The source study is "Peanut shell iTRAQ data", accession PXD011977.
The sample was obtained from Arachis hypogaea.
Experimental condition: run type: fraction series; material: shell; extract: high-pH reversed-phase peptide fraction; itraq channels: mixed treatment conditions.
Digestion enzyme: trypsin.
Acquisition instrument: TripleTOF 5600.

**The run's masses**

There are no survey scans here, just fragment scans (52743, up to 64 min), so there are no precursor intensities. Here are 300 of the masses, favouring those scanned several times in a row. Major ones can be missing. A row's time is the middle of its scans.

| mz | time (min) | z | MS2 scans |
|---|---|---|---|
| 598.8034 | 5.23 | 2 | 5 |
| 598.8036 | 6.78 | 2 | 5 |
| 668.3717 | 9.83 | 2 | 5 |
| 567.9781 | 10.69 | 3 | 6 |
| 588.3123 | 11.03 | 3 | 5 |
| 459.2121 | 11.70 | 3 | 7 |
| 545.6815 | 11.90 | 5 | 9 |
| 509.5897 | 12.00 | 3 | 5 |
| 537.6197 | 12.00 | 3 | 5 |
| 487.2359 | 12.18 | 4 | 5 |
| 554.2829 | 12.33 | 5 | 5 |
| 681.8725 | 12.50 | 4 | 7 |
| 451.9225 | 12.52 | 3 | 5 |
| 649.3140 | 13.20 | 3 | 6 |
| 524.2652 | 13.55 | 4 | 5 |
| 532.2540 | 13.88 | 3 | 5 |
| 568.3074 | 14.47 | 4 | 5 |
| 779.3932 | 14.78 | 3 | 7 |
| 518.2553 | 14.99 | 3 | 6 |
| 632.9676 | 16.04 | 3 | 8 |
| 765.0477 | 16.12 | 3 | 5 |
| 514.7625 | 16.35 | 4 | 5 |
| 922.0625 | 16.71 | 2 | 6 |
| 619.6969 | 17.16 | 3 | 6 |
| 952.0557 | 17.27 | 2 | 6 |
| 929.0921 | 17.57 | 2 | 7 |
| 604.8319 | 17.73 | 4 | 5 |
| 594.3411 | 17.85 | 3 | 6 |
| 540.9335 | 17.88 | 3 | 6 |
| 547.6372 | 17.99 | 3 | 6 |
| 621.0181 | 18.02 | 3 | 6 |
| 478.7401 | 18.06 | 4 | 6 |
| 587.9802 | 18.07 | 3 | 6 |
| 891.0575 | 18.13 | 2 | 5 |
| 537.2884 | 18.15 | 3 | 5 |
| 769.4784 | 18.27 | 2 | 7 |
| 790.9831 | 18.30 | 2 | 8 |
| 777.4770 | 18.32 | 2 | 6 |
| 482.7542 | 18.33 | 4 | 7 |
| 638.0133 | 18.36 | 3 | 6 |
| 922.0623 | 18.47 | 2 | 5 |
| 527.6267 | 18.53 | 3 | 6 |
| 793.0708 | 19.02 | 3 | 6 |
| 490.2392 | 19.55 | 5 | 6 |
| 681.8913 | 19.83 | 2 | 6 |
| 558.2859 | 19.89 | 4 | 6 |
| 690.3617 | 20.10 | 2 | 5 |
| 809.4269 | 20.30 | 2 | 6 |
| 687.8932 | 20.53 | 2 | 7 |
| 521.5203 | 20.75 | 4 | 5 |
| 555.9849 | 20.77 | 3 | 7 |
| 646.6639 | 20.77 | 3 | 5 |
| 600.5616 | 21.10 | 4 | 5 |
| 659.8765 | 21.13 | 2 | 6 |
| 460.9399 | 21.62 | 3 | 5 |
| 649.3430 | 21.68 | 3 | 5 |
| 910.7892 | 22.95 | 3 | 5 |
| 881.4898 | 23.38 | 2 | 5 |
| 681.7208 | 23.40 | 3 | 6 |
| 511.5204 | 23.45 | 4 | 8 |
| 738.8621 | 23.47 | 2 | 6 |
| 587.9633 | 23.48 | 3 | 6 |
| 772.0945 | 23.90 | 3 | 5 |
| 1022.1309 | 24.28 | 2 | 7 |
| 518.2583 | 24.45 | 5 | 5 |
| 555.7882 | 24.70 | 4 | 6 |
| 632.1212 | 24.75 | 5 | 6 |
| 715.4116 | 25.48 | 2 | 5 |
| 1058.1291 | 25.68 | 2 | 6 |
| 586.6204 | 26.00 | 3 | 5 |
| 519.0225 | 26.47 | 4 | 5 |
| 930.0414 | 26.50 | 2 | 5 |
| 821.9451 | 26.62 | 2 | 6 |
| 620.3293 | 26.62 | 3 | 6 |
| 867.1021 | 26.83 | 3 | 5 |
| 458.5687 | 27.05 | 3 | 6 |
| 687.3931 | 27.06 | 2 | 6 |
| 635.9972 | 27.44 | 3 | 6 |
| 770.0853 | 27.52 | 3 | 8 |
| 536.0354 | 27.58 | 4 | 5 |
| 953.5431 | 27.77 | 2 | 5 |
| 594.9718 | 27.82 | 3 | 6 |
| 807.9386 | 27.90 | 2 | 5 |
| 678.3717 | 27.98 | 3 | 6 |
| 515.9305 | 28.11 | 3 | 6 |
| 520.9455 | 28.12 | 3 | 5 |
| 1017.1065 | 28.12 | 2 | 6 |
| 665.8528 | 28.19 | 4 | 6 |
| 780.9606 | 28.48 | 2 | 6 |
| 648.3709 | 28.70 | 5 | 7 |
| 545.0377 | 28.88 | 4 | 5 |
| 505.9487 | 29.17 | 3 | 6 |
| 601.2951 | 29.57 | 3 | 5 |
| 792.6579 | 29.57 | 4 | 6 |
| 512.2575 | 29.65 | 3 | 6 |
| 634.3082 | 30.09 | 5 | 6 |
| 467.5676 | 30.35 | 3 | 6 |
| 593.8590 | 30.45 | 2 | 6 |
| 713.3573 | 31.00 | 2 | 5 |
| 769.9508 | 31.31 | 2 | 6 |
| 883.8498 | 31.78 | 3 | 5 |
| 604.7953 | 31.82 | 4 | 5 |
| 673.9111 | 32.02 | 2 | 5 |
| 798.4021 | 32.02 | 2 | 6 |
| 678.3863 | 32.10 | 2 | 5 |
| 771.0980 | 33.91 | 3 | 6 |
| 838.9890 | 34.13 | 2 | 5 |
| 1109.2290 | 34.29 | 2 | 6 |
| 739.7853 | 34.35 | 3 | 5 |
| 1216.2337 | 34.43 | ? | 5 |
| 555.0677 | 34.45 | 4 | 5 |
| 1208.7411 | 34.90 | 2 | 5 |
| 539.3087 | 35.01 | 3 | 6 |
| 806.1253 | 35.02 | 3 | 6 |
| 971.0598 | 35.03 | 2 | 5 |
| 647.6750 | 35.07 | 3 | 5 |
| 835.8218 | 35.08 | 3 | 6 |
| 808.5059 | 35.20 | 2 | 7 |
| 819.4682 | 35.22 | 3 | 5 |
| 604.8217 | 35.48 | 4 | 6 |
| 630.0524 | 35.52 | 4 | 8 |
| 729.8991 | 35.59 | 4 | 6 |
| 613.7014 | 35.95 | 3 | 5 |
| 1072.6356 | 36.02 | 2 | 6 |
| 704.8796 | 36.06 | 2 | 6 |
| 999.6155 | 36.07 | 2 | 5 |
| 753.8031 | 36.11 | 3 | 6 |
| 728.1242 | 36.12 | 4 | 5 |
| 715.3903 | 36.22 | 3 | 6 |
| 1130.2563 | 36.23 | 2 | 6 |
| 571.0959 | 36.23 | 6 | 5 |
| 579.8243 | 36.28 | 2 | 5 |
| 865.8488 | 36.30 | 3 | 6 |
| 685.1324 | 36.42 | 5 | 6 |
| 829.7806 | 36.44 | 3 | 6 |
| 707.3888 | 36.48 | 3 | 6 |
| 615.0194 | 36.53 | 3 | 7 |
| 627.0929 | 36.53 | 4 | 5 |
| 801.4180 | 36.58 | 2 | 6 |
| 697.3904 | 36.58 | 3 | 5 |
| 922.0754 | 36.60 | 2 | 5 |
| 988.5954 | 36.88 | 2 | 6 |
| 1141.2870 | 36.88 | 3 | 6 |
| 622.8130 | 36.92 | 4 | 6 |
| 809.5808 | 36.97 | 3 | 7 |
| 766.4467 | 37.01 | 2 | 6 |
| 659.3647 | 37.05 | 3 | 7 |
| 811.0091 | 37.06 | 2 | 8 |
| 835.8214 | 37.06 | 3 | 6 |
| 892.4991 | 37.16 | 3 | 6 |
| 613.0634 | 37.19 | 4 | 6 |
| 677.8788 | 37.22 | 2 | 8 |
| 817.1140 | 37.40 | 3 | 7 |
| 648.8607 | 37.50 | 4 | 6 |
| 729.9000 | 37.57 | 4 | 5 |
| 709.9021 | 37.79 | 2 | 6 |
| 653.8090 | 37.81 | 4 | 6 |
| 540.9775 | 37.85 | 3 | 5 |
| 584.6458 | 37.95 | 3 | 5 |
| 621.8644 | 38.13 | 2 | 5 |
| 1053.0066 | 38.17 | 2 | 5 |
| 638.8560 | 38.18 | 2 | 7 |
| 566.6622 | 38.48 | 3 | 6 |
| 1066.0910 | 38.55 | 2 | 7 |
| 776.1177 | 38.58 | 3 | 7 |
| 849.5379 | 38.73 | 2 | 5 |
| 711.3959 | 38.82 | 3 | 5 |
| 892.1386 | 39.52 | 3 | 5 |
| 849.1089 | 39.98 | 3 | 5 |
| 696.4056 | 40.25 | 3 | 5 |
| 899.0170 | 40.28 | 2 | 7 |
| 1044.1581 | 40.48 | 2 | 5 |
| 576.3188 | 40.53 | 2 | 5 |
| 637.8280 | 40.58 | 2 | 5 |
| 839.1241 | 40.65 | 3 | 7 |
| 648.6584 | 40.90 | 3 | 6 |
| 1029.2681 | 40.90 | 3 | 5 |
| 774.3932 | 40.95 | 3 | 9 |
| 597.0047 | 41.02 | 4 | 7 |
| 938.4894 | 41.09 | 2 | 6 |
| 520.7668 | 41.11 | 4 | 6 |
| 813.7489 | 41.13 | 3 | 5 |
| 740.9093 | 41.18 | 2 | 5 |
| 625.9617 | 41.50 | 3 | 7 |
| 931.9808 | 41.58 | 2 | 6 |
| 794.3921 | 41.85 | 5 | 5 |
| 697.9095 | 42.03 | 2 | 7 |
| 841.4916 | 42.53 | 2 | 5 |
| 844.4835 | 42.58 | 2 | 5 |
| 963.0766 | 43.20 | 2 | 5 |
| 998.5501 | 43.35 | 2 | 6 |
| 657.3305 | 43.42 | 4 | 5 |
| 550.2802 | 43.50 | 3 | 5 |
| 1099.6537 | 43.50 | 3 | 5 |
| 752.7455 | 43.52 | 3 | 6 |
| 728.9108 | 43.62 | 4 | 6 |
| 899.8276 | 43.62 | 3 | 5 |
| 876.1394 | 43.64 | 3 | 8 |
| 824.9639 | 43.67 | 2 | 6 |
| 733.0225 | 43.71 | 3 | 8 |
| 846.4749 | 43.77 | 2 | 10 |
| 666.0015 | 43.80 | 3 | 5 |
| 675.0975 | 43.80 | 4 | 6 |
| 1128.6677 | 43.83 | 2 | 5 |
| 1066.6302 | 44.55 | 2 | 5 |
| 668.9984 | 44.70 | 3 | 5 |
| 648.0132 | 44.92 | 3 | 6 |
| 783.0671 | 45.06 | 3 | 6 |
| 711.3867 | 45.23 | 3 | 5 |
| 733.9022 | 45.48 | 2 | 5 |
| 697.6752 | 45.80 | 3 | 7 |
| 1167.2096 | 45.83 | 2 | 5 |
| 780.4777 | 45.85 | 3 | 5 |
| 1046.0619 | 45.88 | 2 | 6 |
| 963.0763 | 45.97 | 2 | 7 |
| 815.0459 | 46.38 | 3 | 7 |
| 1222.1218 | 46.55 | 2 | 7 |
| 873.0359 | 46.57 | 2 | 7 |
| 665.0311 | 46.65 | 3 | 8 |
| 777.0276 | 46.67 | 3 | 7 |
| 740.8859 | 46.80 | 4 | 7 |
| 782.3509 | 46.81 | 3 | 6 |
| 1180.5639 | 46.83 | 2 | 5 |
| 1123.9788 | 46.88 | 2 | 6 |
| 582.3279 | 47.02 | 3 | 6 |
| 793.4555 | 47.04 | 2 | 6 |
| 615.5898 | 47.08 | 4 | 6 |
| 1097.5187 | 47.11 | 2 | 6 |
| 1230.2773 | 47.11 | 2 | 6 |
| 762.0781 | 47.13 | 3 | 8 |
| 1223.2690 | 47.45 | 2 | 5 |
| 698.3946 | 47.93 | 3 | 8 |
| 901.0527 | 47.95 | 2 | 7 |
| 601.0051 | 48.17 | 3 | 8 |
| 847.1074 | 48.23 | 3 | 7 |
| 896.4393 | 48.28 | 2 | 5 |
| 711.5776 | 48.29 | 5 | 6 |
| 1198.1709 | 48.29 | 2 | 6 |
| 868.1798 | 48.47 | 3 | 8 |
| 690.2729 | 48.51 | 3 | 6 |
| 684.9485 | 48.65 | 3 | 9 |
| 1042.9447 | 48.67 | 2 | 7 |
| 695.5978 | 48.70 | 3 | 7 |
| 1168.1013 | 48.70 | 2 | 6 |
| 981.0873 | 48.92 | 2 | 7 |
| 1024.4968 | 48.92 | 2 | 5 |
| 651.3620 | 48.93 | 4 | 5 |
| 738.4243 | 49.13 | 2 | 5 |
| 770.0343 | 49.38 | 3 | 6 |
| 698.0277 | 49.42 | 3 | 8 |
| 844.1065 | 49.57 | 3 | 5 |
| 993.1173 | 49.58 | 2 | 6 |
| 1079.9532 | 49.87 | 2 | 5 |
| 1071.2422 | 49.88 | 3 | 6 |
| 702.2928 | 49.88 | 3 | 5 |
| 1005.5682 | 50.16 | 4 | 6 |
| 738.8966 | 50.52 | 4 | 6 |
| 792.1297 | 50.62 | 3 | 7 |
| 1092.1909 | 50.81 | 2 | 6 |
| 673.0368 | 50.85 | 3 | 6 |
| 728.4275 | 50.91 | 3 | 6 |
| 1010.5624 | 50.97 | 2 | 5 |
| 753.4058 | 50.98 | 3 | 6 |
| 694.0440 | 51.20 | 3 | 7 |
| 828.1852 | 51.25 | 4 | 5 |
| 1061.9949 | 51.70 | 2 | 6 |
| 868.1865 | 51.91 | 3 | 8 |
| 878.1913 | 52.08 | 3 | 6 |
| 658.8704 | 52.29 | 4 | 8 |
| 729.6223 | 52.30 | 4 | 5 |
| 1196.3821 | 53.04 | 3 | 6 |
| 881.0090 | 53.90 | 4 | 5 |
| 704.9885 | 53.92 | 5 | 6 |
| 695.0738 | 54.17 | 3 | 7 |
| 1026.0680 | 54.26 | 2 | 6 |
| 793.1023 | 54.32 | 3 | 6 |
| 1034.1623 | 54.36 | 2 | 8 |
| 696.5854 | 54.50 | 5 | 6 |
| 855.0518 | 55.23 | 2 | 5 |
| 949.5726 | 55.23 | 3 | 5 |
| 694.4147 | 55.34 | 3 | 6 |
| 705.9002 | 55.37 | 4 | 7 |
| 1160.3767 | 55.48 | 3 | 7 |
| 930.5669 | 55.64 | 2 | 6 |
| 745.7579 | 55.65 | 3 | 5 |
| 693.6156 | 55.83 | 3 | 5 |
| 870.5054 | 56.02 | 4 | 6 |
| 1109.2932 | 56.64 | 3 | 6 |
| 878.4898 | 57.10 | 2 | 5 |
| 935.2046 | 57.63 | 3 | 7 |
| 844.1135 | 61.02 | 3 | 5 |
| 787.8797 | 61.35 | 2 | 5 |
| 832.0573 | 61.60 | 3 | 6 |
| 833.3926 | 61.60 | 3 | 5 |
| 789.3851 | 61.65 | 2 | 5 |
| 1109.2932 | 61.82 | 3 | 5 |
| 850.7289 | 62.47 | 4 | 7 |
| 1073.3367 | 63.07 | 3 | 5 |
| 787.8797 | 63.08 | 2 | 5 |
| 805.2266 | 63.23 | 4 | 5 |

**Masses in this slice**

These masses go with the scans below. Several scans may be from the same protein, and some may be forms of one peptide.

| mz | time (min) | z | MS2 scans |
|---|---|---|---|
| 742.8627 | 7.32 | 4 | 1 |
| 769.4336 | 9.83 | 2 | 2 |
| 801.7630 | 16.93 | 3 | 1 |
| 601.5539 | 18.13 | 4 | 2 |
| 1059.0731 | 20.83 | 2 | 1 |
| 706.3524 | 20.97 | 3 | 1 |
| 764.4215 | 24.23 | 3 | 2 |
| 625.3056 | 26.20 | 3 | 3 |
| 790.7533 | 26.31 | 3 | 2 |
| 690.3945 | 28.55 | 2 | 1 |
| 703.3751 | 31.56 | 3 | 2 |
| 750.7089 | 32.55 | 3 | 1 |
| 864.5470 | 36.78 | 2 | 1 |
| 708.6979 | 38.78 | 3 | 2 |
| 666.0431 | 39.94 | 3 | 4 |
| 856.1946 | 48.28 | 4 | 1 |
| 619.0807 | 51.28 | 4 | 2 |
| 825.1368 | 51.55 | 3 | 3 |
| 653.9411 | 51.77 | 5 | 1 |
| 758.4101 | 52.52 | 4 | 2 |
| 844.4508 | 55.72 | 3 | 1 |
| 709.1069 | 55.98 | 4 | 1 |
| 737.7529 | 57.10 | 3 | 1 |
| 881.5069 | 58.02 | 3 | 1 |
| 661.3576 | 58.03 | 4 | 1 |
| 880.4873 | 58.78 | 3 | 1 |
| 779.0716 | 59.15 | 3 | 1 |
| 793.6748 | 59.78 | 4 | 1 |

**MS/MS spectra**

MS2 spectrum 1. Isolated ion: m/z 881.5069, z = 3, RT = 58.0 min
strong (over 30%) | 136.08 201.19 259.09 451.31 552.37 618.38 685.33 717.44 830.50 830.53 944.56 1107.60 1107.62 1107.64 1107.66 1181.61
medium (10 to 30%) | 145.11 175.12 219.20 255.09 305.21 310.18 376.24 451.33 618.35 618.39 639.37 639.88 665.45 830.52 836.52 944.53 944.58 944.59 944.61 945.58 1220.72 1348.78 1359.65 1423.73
Ion assignments:
552.37: y2+
665.45: y3+
836.52: y5+
1181.61: y8+
376.24: b1+
618.38: b3+
717.44: b4+
830.53: b5+
944.58: b6+
1107.64: b7+
1220.72: b8+
1348.78: b10+
136.08: immonium Y
945.58: b6+ M+1
Interpretation: [+304.2054]-ALEVLNYLGALDDDGNLTK[+304.2054], probability 99%

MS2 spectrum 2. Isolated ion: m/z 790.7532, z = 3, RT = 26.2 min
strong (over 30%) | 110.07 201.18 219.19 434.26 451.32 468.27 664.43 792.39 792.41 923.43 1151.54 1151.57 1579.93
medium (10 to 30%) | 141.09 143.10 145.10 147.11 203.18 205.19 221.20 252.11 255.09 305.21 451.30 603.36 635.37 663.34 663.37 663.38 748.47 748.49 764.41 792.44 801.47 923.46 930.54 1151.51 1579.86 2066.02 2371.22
Ion assignments:
451.32: y1+
664.43: y3+
930.54: y5+
434.26: b1+
663.37: b3+
792.41: b4+
923.46: b5+
1151.57: b7+
635.37: a3+
110.07: immonium H
Interpretation: [+304.2054]-ETQEMIDFAAEHNVK[+304.2054], probability 99%

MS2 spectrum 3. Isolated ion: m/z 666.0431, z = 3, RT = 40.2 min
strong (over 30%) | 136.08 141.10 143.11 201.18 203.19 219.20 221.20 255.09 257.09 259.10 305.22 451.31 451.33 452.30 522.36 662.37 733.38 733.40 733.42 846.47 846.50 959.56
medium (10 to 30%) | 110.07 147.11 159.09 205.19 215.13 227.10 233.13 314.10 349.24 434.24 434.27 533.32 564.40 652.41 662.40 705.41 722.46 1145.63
Ion assignments:
522.36: y2+
722.46: y4+
662.37: b3+
733.40: b4+
846.47: b5+
959.56: b6+
1145.63: b8+
Interpretation: [+304.2054]-ELDALLADESLAK[+304.2054], probability 99%

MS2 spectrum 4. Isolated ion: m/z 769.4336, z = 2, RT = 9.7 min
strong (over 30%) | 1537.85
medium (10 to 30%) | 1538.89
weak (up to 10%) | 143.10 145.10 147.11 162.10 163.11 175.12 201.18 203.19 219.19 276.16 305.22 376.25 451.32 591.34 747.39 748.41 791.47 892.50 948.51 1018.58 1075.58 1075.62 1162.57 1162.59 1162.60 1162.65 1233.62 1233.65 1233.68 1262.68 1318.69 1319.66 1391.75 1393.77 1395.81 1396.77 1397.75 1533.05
Ion assignments:
175.12: y1+
276.16: y2+
747.39: y6+
1075.58: y10+
1162.60: y11+
376.25: b1+
591.34: b4+
791.47: b6+
892.50: b7+
1262.68: b10+
1537.85: p+
Interpretation: [+304.2054]-ASGASITIQETR, probability 95%

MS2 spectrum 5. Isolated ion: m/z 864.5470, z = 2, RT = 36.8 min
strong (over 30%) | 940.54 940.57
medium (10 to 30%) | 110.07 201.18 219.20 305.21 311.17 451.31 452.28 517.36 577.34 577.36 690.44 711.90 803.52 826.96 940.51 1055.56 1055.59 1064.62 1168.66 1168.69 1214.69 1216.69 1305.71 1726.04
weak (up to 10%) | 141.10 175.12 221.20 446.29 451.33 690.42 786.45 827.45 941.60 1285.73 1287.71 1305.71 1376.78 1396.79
Ion assignments:
451.33: y1+
1064.62: y7+
452.28: b1+
305.21: whole tag
Interpretation: [+304.2054]-FVIDIGNTLK[+304.2054], probability 90%

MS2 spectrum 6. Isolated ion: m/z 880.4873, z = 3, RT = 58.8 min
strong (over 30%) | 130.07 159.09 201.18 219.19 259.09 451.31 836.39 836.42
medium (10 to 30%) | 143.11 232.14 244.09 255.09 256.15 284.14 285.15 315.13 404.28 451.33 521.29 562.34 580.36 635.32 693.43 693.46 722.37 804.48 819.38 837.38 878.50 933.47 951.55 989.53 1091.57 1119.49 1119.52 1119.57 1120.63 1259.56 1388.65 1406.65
Ion assignments:
451.31: y1+
580.36: y2+
693.46: y3+
1120.63: y7+
521.29: b2+
722.37: b4+
836.42: b5+
933.47: b6+
1119.52: b7+
1406.65: b9+
562.34: y2-H2O+
819.38: b5-NH3+
1388.65: b9-H2O+
315.13: internal ENA
159.09: immonium W
Interpretation: [+304.2054]-TDNSNPWWTLLENAIEK[+304.2054], probability 99%

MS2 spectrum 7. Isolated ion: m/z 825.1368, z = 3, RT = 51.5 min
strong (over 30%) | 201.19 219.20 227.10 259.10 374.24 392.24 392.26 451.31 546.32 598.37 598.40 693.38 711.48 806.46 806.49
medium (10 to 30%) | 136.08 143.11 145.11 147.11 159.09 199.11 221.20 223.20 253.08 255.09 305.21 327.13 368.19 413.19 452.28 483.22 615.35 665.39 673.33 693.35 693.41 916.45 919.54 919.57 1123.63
Ion assignments:
451.31: y1+
598.40: y2+
711.48: y3+
1123.63: y6+
392.24: b1+
546.32: b3+
693.38: b4+
806.46: b5+
919.54: b6+
665.39: a4+
374.24: internal FLI
673.33: internal PEWLF
159.09: immonium W
305.21: whole tag
Interpretation: [+304.2054]-SPGFLINETSPEWLFK[+304.2054], probability 99%

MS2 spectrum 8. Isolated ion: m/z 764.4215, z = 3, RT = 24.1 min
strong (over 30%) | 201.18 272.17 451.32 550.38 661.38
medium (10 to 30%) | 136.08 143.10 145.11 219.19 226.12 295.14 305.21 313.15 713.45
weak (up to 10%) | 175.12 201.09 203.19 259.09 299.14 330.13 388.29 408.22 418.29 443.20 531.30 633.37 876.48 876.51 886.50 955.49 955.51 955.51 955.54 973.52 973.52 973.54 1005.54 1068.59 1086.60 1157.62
Ion assignments:
451.32: y1+
550.38: y2+
713.45: y3+
876.51: y4+
1005.54: y5+
661.38: b3+
886.50: b5+
973.52: b6+
1086.60: b7+
955.51: b6-H2O+
1068.59: b7-H2O+
201.09: a2+
259.09: internal EE
330.13: internal AEE
136.08: immonium Y
305.21: whole tag
Interpretation: [+42.0106]-ADK[+304.2054]PQSLAEEYYVK[+304.2054], probability 99%

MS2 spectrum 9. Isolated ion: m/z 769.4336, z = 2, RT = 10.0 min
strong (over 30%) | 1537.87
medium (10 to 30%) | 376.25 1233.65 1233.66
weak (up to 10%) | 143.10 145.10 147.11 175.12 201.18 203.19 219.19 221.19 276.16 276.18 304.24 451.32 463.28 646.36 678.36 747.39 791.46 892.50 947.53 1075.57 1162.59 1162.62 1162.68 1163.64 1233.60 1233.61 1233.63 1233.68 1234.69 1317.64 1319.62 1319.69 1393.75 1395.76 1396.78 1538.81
The same precursor as scan 4 and at about the same time. Recurring here: scan 4's b1+, b6+, b7+, y1+, y2+, y6+, y10+ and y11+.
Ion assignments:
175.12: y1+
276.16: y2+
646.36: y5+
747.39: y6+
947.53: y8+
1075.57: y10+
1162.62: y11+
376.25: b1+
463.28: b2+
678.36: b5+
791.46: b6+
892.50: b7+
Interpretation: [+304.2054]-ASGASITIQETR, probability 98%

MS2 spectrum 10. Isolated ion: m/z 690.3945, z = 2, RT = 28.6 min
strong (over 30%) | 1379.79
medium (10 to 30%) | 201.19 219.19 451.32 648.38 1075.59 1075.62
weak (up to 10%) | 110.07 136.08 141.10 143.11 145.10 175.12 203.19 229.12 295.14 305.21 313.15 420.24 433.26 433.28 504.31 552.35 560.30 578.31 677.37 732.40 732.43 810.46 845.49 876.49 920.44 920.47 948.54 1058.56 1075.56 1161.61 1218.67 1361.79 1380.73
Ion assignments:
175.12: y1+
648.38: y5+
876.49: y7+
433.26: b1+
504.31: b2+
732.43: b4+
845.49: b5+
1379.79: p+
305.21: whole tag
Interpretation: [+304.2054]-QALDLFVNR, probability 90%

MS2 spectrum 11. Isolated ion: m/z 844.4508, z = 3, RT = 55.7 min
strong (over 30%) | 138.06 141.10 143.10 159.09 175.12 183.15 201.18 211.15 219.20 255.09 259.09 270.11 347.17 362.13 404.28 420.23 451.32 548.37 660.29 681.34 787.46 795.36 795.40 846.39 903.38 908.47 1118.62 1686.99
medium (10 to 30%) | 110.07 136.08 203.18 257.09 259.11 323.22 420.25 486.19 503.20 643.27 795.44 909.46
Ion assignments:
175.12: y1+
347.17: y3+
660.29: y6+
846.39: y7+
903.38: y8+
643.27: y6-NH3+
159.09: immonium W
Interpretation: [+304.2054]-NGFGNLPIIVGEIGWPTDGDR, probability 90%

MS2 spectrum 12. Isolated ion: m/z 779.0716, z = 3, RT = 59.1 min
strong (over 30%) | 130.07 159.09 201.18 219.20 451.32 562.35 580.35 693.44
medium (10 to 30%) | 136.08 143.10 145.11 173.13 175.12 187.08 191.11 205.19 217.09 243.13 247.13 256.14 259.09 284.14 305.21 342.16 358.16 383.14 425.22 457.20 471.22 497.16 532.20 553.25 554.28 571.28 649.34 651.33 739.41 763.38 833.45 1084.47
Ion assignments:
451.32: y1+
580.35: y2+
693.44: y3+
217.09: b2+
532.20: b5+
562.35: y2-H2O+
1084.47: b9-H2O+
159.09: immonium W
Interpretation: TDNSNPWWTLLENAIEK[+304.2054], probability 75%

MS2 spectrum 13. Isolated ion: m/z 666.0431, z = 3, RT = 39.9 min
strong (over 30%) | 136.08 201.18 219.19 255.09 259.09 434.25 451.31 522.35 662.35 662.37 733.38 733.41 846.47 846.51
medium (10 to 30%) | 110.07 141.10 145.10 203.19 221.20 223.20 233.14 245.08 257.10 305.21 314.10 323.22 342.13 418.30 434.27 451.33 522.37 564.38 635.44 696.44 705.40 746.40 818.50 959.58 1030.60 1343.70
The same precursor as scan 3 and at about the same time. Shared peaks include that scan's b3+, b4+ and b5+.
Ion assignments:
451.31: y1+
522.35: y2+
635.44: y3+
434.25: b1+
662.37: b3+
733.41: b4+
846.47: b5+
959.58: b6+
1030.60: b7+
1343.70: b10-H2O+
705.40: a4+
Interpretation: [+304.2054]-ELDALLADESLAK[+304.2054], probability 99%

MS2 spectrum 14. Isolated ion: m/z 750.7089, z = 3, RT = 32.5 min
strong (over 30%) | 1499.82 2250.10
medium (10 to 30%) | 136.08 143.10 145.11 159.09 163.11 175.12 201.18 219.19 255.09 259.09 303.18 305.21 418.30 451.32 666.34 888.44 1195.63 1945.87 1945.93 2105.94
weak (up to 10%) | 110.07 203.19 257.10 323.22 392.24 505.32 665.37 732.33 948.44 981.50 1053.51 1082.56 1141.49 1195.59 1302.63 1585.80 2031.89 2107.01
Ion assignments:
175.12: y1+
303.18: y2+
732.33: y5+
888.44: y6+
1302.63: y9+
392.24: b1+
505.32: b2+
665.37: b3+
2250.10: p+
159.09: immonium W
Interpretation: [+304.2054]-SLC[+57.0215]PGEWIDRWNEQR, probability 99%

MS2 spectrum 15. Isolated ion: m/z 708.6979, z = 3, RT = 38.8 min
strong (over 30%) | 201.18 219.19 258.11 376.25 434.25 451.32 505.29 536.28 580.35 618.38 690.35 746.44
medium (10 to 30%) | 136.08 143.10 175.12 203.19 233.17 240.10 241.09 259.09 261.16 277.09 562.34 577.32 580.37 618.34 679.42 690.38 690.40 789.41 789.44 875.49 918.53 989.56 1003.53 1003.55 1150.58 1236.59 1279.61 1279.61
Ion assignments:
175.12: y1+
577.32: y5+
690.40: y6+
989.56: y9+
1236.59: y11+
376.25: b1+
536.28: b2+
690.35: b4+
789.41: b5+
Interpretation: [+304.2054]-AC[+57.0215]PGVVSC[+57.0215]ADIIIMASR, probability 99%

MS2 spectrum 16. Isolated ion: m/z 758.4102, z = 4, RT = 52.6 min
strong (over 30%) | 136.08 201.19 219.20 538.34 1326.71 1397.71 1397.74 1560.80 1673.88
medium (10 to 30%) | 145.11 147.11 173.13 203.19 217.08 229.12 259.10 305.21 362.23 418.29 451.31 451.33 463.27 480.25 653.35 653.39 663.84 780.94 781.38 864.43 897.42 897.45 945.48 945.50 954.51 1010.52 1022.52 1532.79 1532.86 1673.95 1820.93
Ion assignments:
451.31: y1+
538.34: y2+
653.39: y3+
897.45: y5+
1010.52: y6+
362.23: b1+
463.27: b2+
1326.71: b10+
1397.74: b11+
1560.80: b12+
1673.88: b13+
1820.93: b14+
954.51: b15++
945.50: b15-H2O++
305.21: whole tag
Interpretation: [+304.2054]-GTPMRPGPIDAYLFSLIDEDSK[+304.2054], probability 99%

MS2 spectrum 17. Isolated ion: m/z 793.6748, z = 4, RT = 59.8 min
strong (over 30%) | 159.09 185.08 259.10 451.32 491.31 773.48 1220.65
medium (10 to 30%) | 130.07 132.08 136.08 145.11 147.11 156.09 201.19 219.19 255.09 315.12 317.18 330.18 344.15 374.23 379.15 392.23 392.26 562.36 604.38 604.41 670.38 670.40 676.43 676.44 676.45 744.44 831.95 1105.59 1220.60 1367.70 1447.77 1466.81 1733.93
Ion assignments:
451.32: y1+
676.43: y3+
773.48: y4+
491.31: b2+
1105.59: b8+
1220.65: b9+
1367.70: b10+
562.36: y2-NH3+
744.44: b5-H2O+
159.09: immonium W
Interpretation: [+304.2054]-SVIGTIDDDFVC[+57.0215]ATLDWWPPQK[+304.2054], probability 90%

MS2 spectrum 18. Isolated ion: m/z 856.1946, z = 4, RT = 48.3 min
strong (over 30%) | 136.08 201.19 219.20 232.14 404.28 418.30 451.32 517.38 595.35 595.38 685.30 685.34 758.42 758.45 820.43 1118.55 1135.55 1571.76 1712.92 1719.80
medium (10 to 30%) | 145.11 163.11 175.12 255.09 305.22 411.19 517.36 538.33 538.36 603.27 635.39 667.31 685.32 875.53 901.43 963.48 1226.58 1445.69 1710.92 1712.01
Ion assignments:
232.14: y2+
418.30: b1+
820.43: b5+
1135.55: b8+
667.31: y7-NH3+
1118.55: b8-NH3+
1445.69: b12-H2O+
Interpretation: [+304.2054]-ISSNNSNNVGDGLAFFIAAPETTIPPGSNGR, probability 60%

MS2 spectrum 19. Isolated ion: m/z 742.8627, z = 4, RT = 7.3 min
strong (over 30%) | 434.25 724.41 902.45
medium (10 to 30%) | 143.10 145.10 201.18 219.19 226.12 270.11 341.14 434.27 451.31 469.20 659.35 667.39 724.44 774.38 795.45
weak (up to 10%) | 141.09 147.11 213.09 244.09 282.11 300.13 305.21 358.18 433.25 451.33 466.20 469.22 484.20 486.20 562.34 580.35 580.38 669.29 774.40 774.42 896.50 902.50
Ion assignments:
580.35: y2+
667.39: y3+
724.41: y4+
795.45: y5+
896.50: y6+
434.25: b1+
659.35: b3+
774.40: b4+
902.45: b5+
562.34: y2-H2O+
213.09: internal PD
226.12: internal PQ
244.09: internal QD
270.11: internal PDG
341.14: internal PQD
469.20: internal PQDQ
305.21: whole tag
Interpretation: [+304.2054]-EPQDQPDGVDANNATSETAGSEK[+304.2054], probability 90%

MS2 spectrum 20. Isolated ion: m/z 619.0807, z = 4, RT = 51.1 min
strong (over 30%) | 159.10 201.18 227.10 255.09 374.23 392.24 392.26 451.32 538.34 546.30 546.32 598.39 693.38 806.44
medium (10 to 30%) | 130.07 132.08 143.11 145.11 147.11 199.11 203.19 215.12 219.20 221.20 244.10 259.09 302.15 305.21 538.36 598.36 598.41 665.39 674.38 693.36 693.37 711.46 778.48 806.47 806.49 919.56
The same neutral mass as scan 7, at another charge and at about the same time. Shared peaks include scan 7's b1+, b3+, b4+, b5+, b6+, y1+, y2+ and y3+.
Ion assignments:
451.32: y1+
598.39: y2+
711.46: y3+
392.24: b1+
546.32: b3+
693.38: b4+
806.47: b5+
919.56: b6+
665.39: a4+
778.48: a5+
305.21: whole tag
Interpretation: [+304.2054]-SPGFLINETSPEWLFK[+304.2054], probability 99%

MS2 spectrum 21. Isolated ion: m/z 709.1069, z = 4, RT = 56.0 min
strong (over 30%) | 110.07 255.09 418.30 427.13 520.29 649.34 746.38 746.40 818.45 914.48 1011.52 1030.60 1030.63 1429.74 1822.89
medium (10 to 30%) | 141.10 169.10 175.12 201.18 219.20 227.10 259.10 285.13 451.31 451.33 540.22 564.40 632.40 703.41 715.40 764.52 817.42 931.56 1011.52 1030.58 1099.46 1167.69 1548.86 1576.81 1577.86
Ion assignments:
175.12: y1+
520.29: y4+
649.34: y5+
746.38: y6+
817.42: y7+
914.48: y8+
1011.52: y9+
418.30: b1+
818.45: b5+
931.56: b6+
1030.60: b7+
1167.69: b8+
1429.74: b10+
1576.81: b11+
1822.89: b13+
227.10: internal PE
285.13: internal HF
110.07: immonium H
Interpretation: [+304.2054]-LGIDDLVHFDFMDPPAPETLMR, probability 99%

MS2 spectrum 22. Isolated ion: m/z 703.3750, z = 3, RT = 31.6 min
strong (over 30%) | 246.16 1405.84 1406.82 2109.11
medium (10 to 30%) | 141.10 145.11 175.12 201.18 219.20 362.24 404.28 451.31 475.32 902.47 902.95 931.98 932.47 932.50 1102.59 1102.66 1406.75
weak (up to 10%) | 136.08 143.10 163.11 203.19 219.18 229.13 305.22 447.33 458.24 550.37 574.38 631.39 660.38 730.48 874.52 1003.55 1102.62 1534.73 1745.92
Ion assignments:
175.12: y1+
246.16: y2+
458.24: y4+
1534.73: y13+
362.24: b1+
475.32: b2+
574.38: b3+
730.48: b5+
931.98: b14++
229.13: y2-NH3+
447.33: a2+
305.22: whole tag
Interpretation: [+304.2054]-GIVGVFETQMQRPDAR, probability 90%

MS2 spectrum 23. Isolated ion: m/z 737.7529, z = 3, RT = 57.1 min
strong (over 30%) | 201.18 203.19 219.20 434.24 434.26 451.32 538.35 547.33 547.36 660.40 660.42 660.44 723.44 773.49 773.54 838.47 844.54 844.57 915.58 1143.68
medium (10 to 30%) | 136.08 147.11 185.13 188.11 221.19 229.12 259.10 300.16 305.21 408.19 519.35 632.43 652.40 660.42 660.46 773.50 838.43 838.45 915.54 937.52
Ion assignments:
451.32: y1+
538.35: y2+
652.40: y3+
723.44: y4+
838.45: y5+
937.52: y6+
434.26: b1+
547.33: b2+
660.42: b3+
773.50: b4+
844.54: b5+
915.58: b6+
1143.68: b8+
632.43: a3+
229.12: internal ID
305.21: whole tag
Interpretation: [+304.2054]-ELILAAIDMVDANSK[+304.2054], probability 99%

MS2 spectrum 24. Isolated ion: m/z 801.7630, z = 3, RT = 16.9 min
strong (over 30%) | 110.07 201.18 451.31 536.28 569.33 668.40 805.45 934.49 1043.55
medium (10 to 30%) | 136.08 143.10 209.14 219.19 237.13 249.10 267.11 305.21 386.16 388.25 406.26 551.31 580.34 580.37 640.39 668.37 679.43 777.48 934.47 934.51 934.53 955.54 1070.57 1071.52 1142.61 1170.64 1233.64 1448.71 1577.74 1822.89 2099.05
Ion assignments:
451.31: y1+
679.43: y3+
955.54: y5+
1070.57: y6+
1233.64: y7+
406.26: b1+
569.33: b2+
668.40: b3+
805.45: b4+
934.49: b5+
536.28: b6++
1170.64: b7+
1448.71: b9+
1577.74: b10+
551.31: b2-H2O+
640.39: a3+
209.14: internal VH-CO
237.13: internal VH
249.10: internal HE-H2O
267.11: internal HE
110.07: immonium H
136.08: immonium Y
305.21: whole tag
Interpretation: [+304.2054]-TYVHEHVYDEFVEK[+304.2054], probability 99%

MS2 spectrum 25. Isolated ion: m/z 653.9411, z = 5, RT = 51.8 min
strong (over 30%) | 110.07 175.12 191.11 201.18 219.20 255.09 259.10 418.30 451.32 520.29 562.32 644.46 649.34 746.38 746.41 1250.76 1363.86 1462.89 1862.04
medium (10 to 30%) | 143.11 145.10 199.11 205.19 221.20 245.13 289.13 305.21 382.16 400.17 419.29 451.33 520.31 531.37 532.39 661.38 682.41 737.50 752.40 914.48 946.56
Against scan 21, this peptide measures about 432.27 Da heavier. Shared peaks include scan 21's y1+, y4+, y5+, y6+ and y8+. Shifted by that mass: that scan's b7+ to 1462.89 (b8+ here), b10+ to 1862.04 (b11+ here).
Ion assignments:
175.12: y1+
520.29: y4+
649.34: y5+
746.38: y6+
914.48: y8+
737.50: b1+
1250.76: b6+
1363.86: b7+
1462.89: b8+
1862.04: b11+
752.40: b14+++
289.13: y2-NH3+
Interpretation: [+304.2054]-K[+304.2054]LGIDDLVHFDFMDPPAPETLMR, probability 99%

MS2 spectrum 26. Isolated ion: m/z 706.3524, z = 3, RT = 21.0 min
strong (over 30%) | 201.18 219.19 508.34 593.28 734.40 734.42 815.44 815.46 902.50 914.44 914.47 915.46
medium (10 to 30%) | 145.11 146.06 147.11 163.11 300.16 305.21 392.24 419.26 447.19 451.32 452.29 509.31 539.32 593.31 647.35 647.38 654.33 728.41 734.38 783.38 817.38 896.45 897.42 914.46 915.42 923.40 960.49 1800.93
Ion assignments:
914.46: y8+
452.29: b1+
509.31: b2+
734.42: b4+
902.50: b6+
896.45: y8-H2O+
897.42: y8-NH3+
Interpretation: [+304.2054]-FGPQPAMAVPPAQQMSR, probability 90%

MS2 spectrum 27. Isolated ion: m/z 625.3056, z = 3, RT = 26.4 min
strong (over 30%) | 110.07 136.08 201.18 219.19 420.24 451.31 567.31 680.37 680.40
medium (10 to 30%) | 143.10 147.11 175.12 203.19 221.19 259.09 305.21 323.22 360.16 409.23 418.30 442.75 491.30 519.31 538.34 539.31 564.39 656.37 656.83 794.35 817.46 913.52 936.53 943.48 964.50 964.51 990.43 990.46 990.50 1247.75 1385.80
Ion assignments:
175.12: y1+
794.35: y6+
420.24: b1+
519.31: b2+
656.37: b3+
442.75: b5++
360.16: internal PFD
110.07: immonium H
305.21: whole tag
Interpretation: [+304.2054]-DVHLDPVPFDMER, probability 99%

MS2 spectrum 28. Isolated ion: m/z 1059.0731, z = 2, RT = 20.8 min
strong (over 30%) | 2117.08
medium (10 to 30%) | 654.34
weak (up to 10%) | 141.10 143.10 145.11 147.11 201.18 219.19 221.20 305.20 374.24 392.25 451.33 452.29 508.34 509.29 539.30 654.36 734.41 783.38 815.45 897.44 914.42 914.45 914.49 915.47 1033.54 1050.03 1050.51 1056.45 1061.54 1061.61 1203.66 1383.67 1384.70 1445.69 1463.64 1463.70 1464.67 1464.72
Same neutral mass as scan 26, in a different charge state and at about the same time. The peaks in common include scan 26's b1+, b4+ and y8+.
Ion assignments:
914.45: y8+
1383.67: y13+
452.29: b1+
734.41: b4+
1033.54: b7+
1203.66: b9+
897.44: y8-NH3+
1050.03: p-H2O++
2117.08: p+
Interpretation: [+304.2054]-FGPQPAMAVPPAQQMSR, probability 90%

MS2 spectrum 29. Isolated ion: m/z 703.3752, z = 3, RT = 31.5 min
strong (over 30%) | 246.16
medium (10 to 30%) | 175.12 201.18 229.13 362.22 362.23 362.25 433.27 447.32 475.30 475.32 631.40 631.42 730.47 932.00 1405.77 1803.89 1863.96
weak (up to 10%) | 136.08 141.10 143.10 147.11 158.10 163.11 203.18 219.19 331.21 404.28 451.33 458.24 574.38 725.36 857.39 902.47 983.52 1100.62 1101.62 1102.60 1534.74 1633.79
The same precursor as scan 22 and at about the same time. Recurring here: scan 22's b2+, b3+, b5+, b14++, y1+, y2+, y4+ and y13+.
Ion assignments:
175.12: y1+
246.16: y2+
458.24: y4+
1534.74: y13+
1633.79: y14+
362.23: b1+
475.32: b2+
574.38: b3+
631.40: b4+
730.47: b5+
932.00: b14++
229.13: y2-NH3+
725.36: y6-NH3+
447.32: a2+
Interpretation: [+304.2054]-GIVGVFETQMQRPDAR, probability 99%

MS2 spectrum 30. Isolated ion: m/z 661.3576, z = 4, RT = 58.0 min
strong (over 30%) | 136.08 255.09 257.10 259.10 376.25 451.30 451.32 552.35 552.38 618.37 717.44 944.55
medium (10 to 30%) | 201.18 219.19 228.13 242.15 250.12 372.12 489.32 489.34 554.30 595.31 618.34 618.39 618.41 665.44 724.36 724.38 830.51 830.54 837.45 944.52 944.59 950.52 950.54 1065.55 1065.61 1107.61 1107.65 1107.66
The same neutral mass as scan 1, at another charge and at about the same time. Recurring here: scan 1's b1+, b3+, b4+, b5+, b6+, b7+, y2+ and y3+.
Ion assignments:
451.32: y1+
552.38: y2+
665.44: y3+
376.25: b1+
489.34: b2+
618.37: b3+
717.44: b4+
830.54: b5+
944.59: b6+
1107.65: b7+
228.13: internal LN
242.15: internal LGA
136.08: immonium Y
Interpretation: [+304.2054]-ALEVLNYLGALDDDGNLTK[+304.2054], probability 99%

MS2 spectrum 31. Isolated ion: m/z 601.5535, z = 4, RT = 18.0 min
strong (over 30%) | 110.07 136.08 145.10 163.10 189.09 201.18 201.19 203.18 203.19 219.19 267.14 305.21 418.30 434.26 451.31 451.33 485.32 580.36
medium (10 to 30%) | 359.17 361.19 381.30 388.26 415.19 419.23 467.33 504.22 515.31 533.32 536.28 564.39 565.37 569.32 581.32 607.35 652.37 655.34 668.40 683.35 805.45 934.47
The same neutral mass as scan 24, at another charge. The peaks in common include that scan's b2+, b3+, b4+ and b6++.
Ion assignments:
580.36: y2+
569.32: b2+
668.40: b3+
805.45: b4+
536.28: b6++
110.07: immonium H
136.08: immonium Y
305.21: whole tag
Interpretation: [+304.2054]-TYVHEHVYDEFVEK[+304.2054], probability 90%

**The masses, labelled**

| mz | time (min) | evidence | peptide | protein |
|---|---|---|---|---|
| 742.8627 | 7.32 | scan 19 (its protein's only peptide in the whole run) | [+304.2054]-EPQDQPDGVDANNATSETAGSEK[+304.2054] | Uncharacterized protein (A0A445A1Z8) (rests on one peptide) |
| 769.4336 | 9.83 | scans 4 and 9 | [+304.2054]-ASGASITIQETR | K Homology domain-containing protein (A0A445EFN7) |
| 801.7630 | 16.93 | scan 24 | [+304.2054]-TYVHEHVYDEFVEK[+304.2054] | aldehyde dehydrogenase (NAD(+)) (A0A445DPK7) |
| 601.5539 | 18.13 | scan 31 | [+304.2054]-TYVHEHVYDEFVEK[+304.2054] | aldehyde dehydrogenase (NAD(+)) (A0A445DPK7) |
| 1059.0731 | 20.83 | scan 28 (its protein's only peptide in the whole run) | [+304.2054]-FGPQPAMAVPPAQQMSR | PLAC8 family protein (A0A444Z8L0) (rests on one peptide) |
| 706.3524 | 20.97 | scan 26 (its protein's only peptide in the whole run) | [+304.2054]-FGPQPAMAVPPAQQMSR | PLAC8 family protein (A0A444Z8L0) (rests on one peptide) |
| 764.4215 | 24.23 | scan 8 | [+42.0106]-ADK[+304.2054]PQSLAEEYYVK[+304.2054] | Cytochrome c oxidase subunit 6b-1 (A0A444Y9E9) |
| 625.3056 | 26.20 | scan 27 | [+304.2054]-DVHLDPVPFDMER | Long-chain-fatty-acid--CoA ligase (A0A445D6G5) |
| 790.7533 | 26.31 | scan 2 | [+304.2054]-ETQEMIDFAAEHNVK[+304.2054] | mannitol dehydrogenase (A0A444WW01) |
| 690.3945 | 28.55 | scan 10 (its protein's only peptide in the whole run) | [+304.2054]-QALDLFVNR | PX domain-containing protein (A0A445E7D1) (rests on one peptide) |
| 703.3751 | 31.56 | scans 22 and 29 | [+304.2054]-GIVGVFETQMQRPDAR | K Homology domain-containing protein (A0A445EFN7) |
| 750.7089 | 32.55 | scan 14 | [+304.2054]-SLC[+57.0215]PGEWIDRWNEQR | Cytochrome c oxidase subunit 6b-1 (A0A444Y9E9) |
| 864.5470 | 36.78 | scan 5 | [+304.2054]-FVIDIGNTLK[+304.2054] | mannitol dehydrogenase (A0A444WW01) |
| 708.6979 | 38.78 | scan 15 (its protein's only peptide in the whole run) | [+304.2054]-AC[+57.0215]PGVVSC[+57.0215]ADIIIMASR | Peroxidase (A0A445B449) (rests on one peptide) |
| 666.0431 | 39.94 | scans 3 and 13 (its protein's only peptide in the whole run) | [+304.2054]-ELDALLADESLAK[+304.2054] | small monomeric GTPase (A0A444WPV8) (rests on one peptide) |
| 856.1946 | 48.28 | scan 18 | [+304.2054]-ISSNNSNNVGDGLAFFIAAPETTIPPGSNGR (uncertain) | Legume lectin domain-containing protein (A0A445CGB9), if the peptide is right |
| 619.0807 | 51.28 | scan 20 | [+304.2054]-SPGFLINETSPEWLFK[+304.2054] | Fungal lipase-type domain-containing protein (A0A444YGN1) |
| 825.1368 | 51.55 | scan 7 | [+304.2054]-SPGFLINETSPEWLFK[+304.2054] | Fungal lipase-type domain-containing protein (A0A444YGN1) |
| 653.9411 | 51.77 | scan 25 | [+304.2054]-K[+304.2054]LGIDDLVHFDFMDPPAPETLMR | RNA helicase (A0A444YA51) |
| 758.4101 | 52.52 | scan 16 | [+304.2054]-GTPMRPGPIDAYLFSLIDEDSK[+304.2054] | glucan endo-1,3-beta-D-glucosidase (A0A444YUT7) |
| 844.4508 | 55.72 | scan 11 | [+304.2054]-NGFGNLPIIVGEIGWPTDGDR | glucan endo-1,3-beta-D-glucosidase (A0A444YUT7) |
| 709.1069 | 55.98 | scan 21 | [+304.2054]-LGIDDLVHFDFMDPPAPETLMR | RNA helicase (A0A444YA51) |
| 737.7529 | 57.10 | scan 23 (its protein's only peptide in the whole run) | [+304.2054]-ELILAAIDMVDANSK[+304.2054] | SAM-dependent MTase RsmB/NOP-type domain-containing protein (A0A445ANR7) (rests on one peptide) |
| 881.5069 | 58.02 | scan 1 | [+304.2054]-ALEVLNYLGALDDDGNLTK[+304.2054] | RNA helicase (A0A444YA51) |
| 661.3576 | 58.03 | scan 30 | [+304.2054]-ALEVLNYLGALDDDGNLTK[+304.2054] | RNA helicase (A0A444YA51) |
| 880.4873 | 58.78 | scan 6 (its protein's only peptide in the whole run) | [+304.2054]-TDNSNPWWTLLENAIEK[+304.2054] | N-acyl-aliphatic-L-amino acid amidohydrolase (A0A445DF26) (rests on one peptide) |
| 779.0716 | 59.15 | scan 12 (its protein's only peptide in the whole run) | TDNSNPWWTLLENAIEK[+304.2054] (uncertain) | N-acyl-aliphatic-L-amino acid amidohydrolase (A0A445DF26), if the peptide is right (rests on one peptide) |
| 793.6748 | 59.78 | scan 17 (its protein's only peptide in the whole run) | [+304.2054]-SVIGTIDDDFVC[+57.0215]ATLDWWPPQK[+304.2054] | Heparanase-like protein (A0A445DVD3) (rests on one peptide) |

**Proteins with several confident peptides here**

- Scans 1, 21, 25 and 30: 3 peptides of RNA helicase (Ahy_B07g086463, A0A444YA51). These scans cover residues 443-484 of its 775 residues.
- Scans 2 and 5: 2 peptides of mannitol dehydrogenase (Ahy_Scaffold1g107482, A0A444WW01). These scans cover residues 308-322 and 349-358 of its 361 residues.
- Scans 4, 9, 22 and 29: 2 peptides of K Homology domain-containing protein (Ahy_A02g008888, A0A445EFN7). These scans cover residues 334-349 and 455-466 of its 552 residues.
- Scans 8 and 14: 2 peptides of Cytochrome c oxidase subunit 6b-1 (Ahy_B07g086174, A0A444Y9E9). These scans cover residues 2-15 and 142-156 of its 165 residues.
- Scans 11 and 16: 2 peptides of glucan endo-1,3-beta-D-glucosidase (Ahy_B06g085489, A0A444YUT7). These scans cover residues 256-276 and 299-320 of its 479 residues.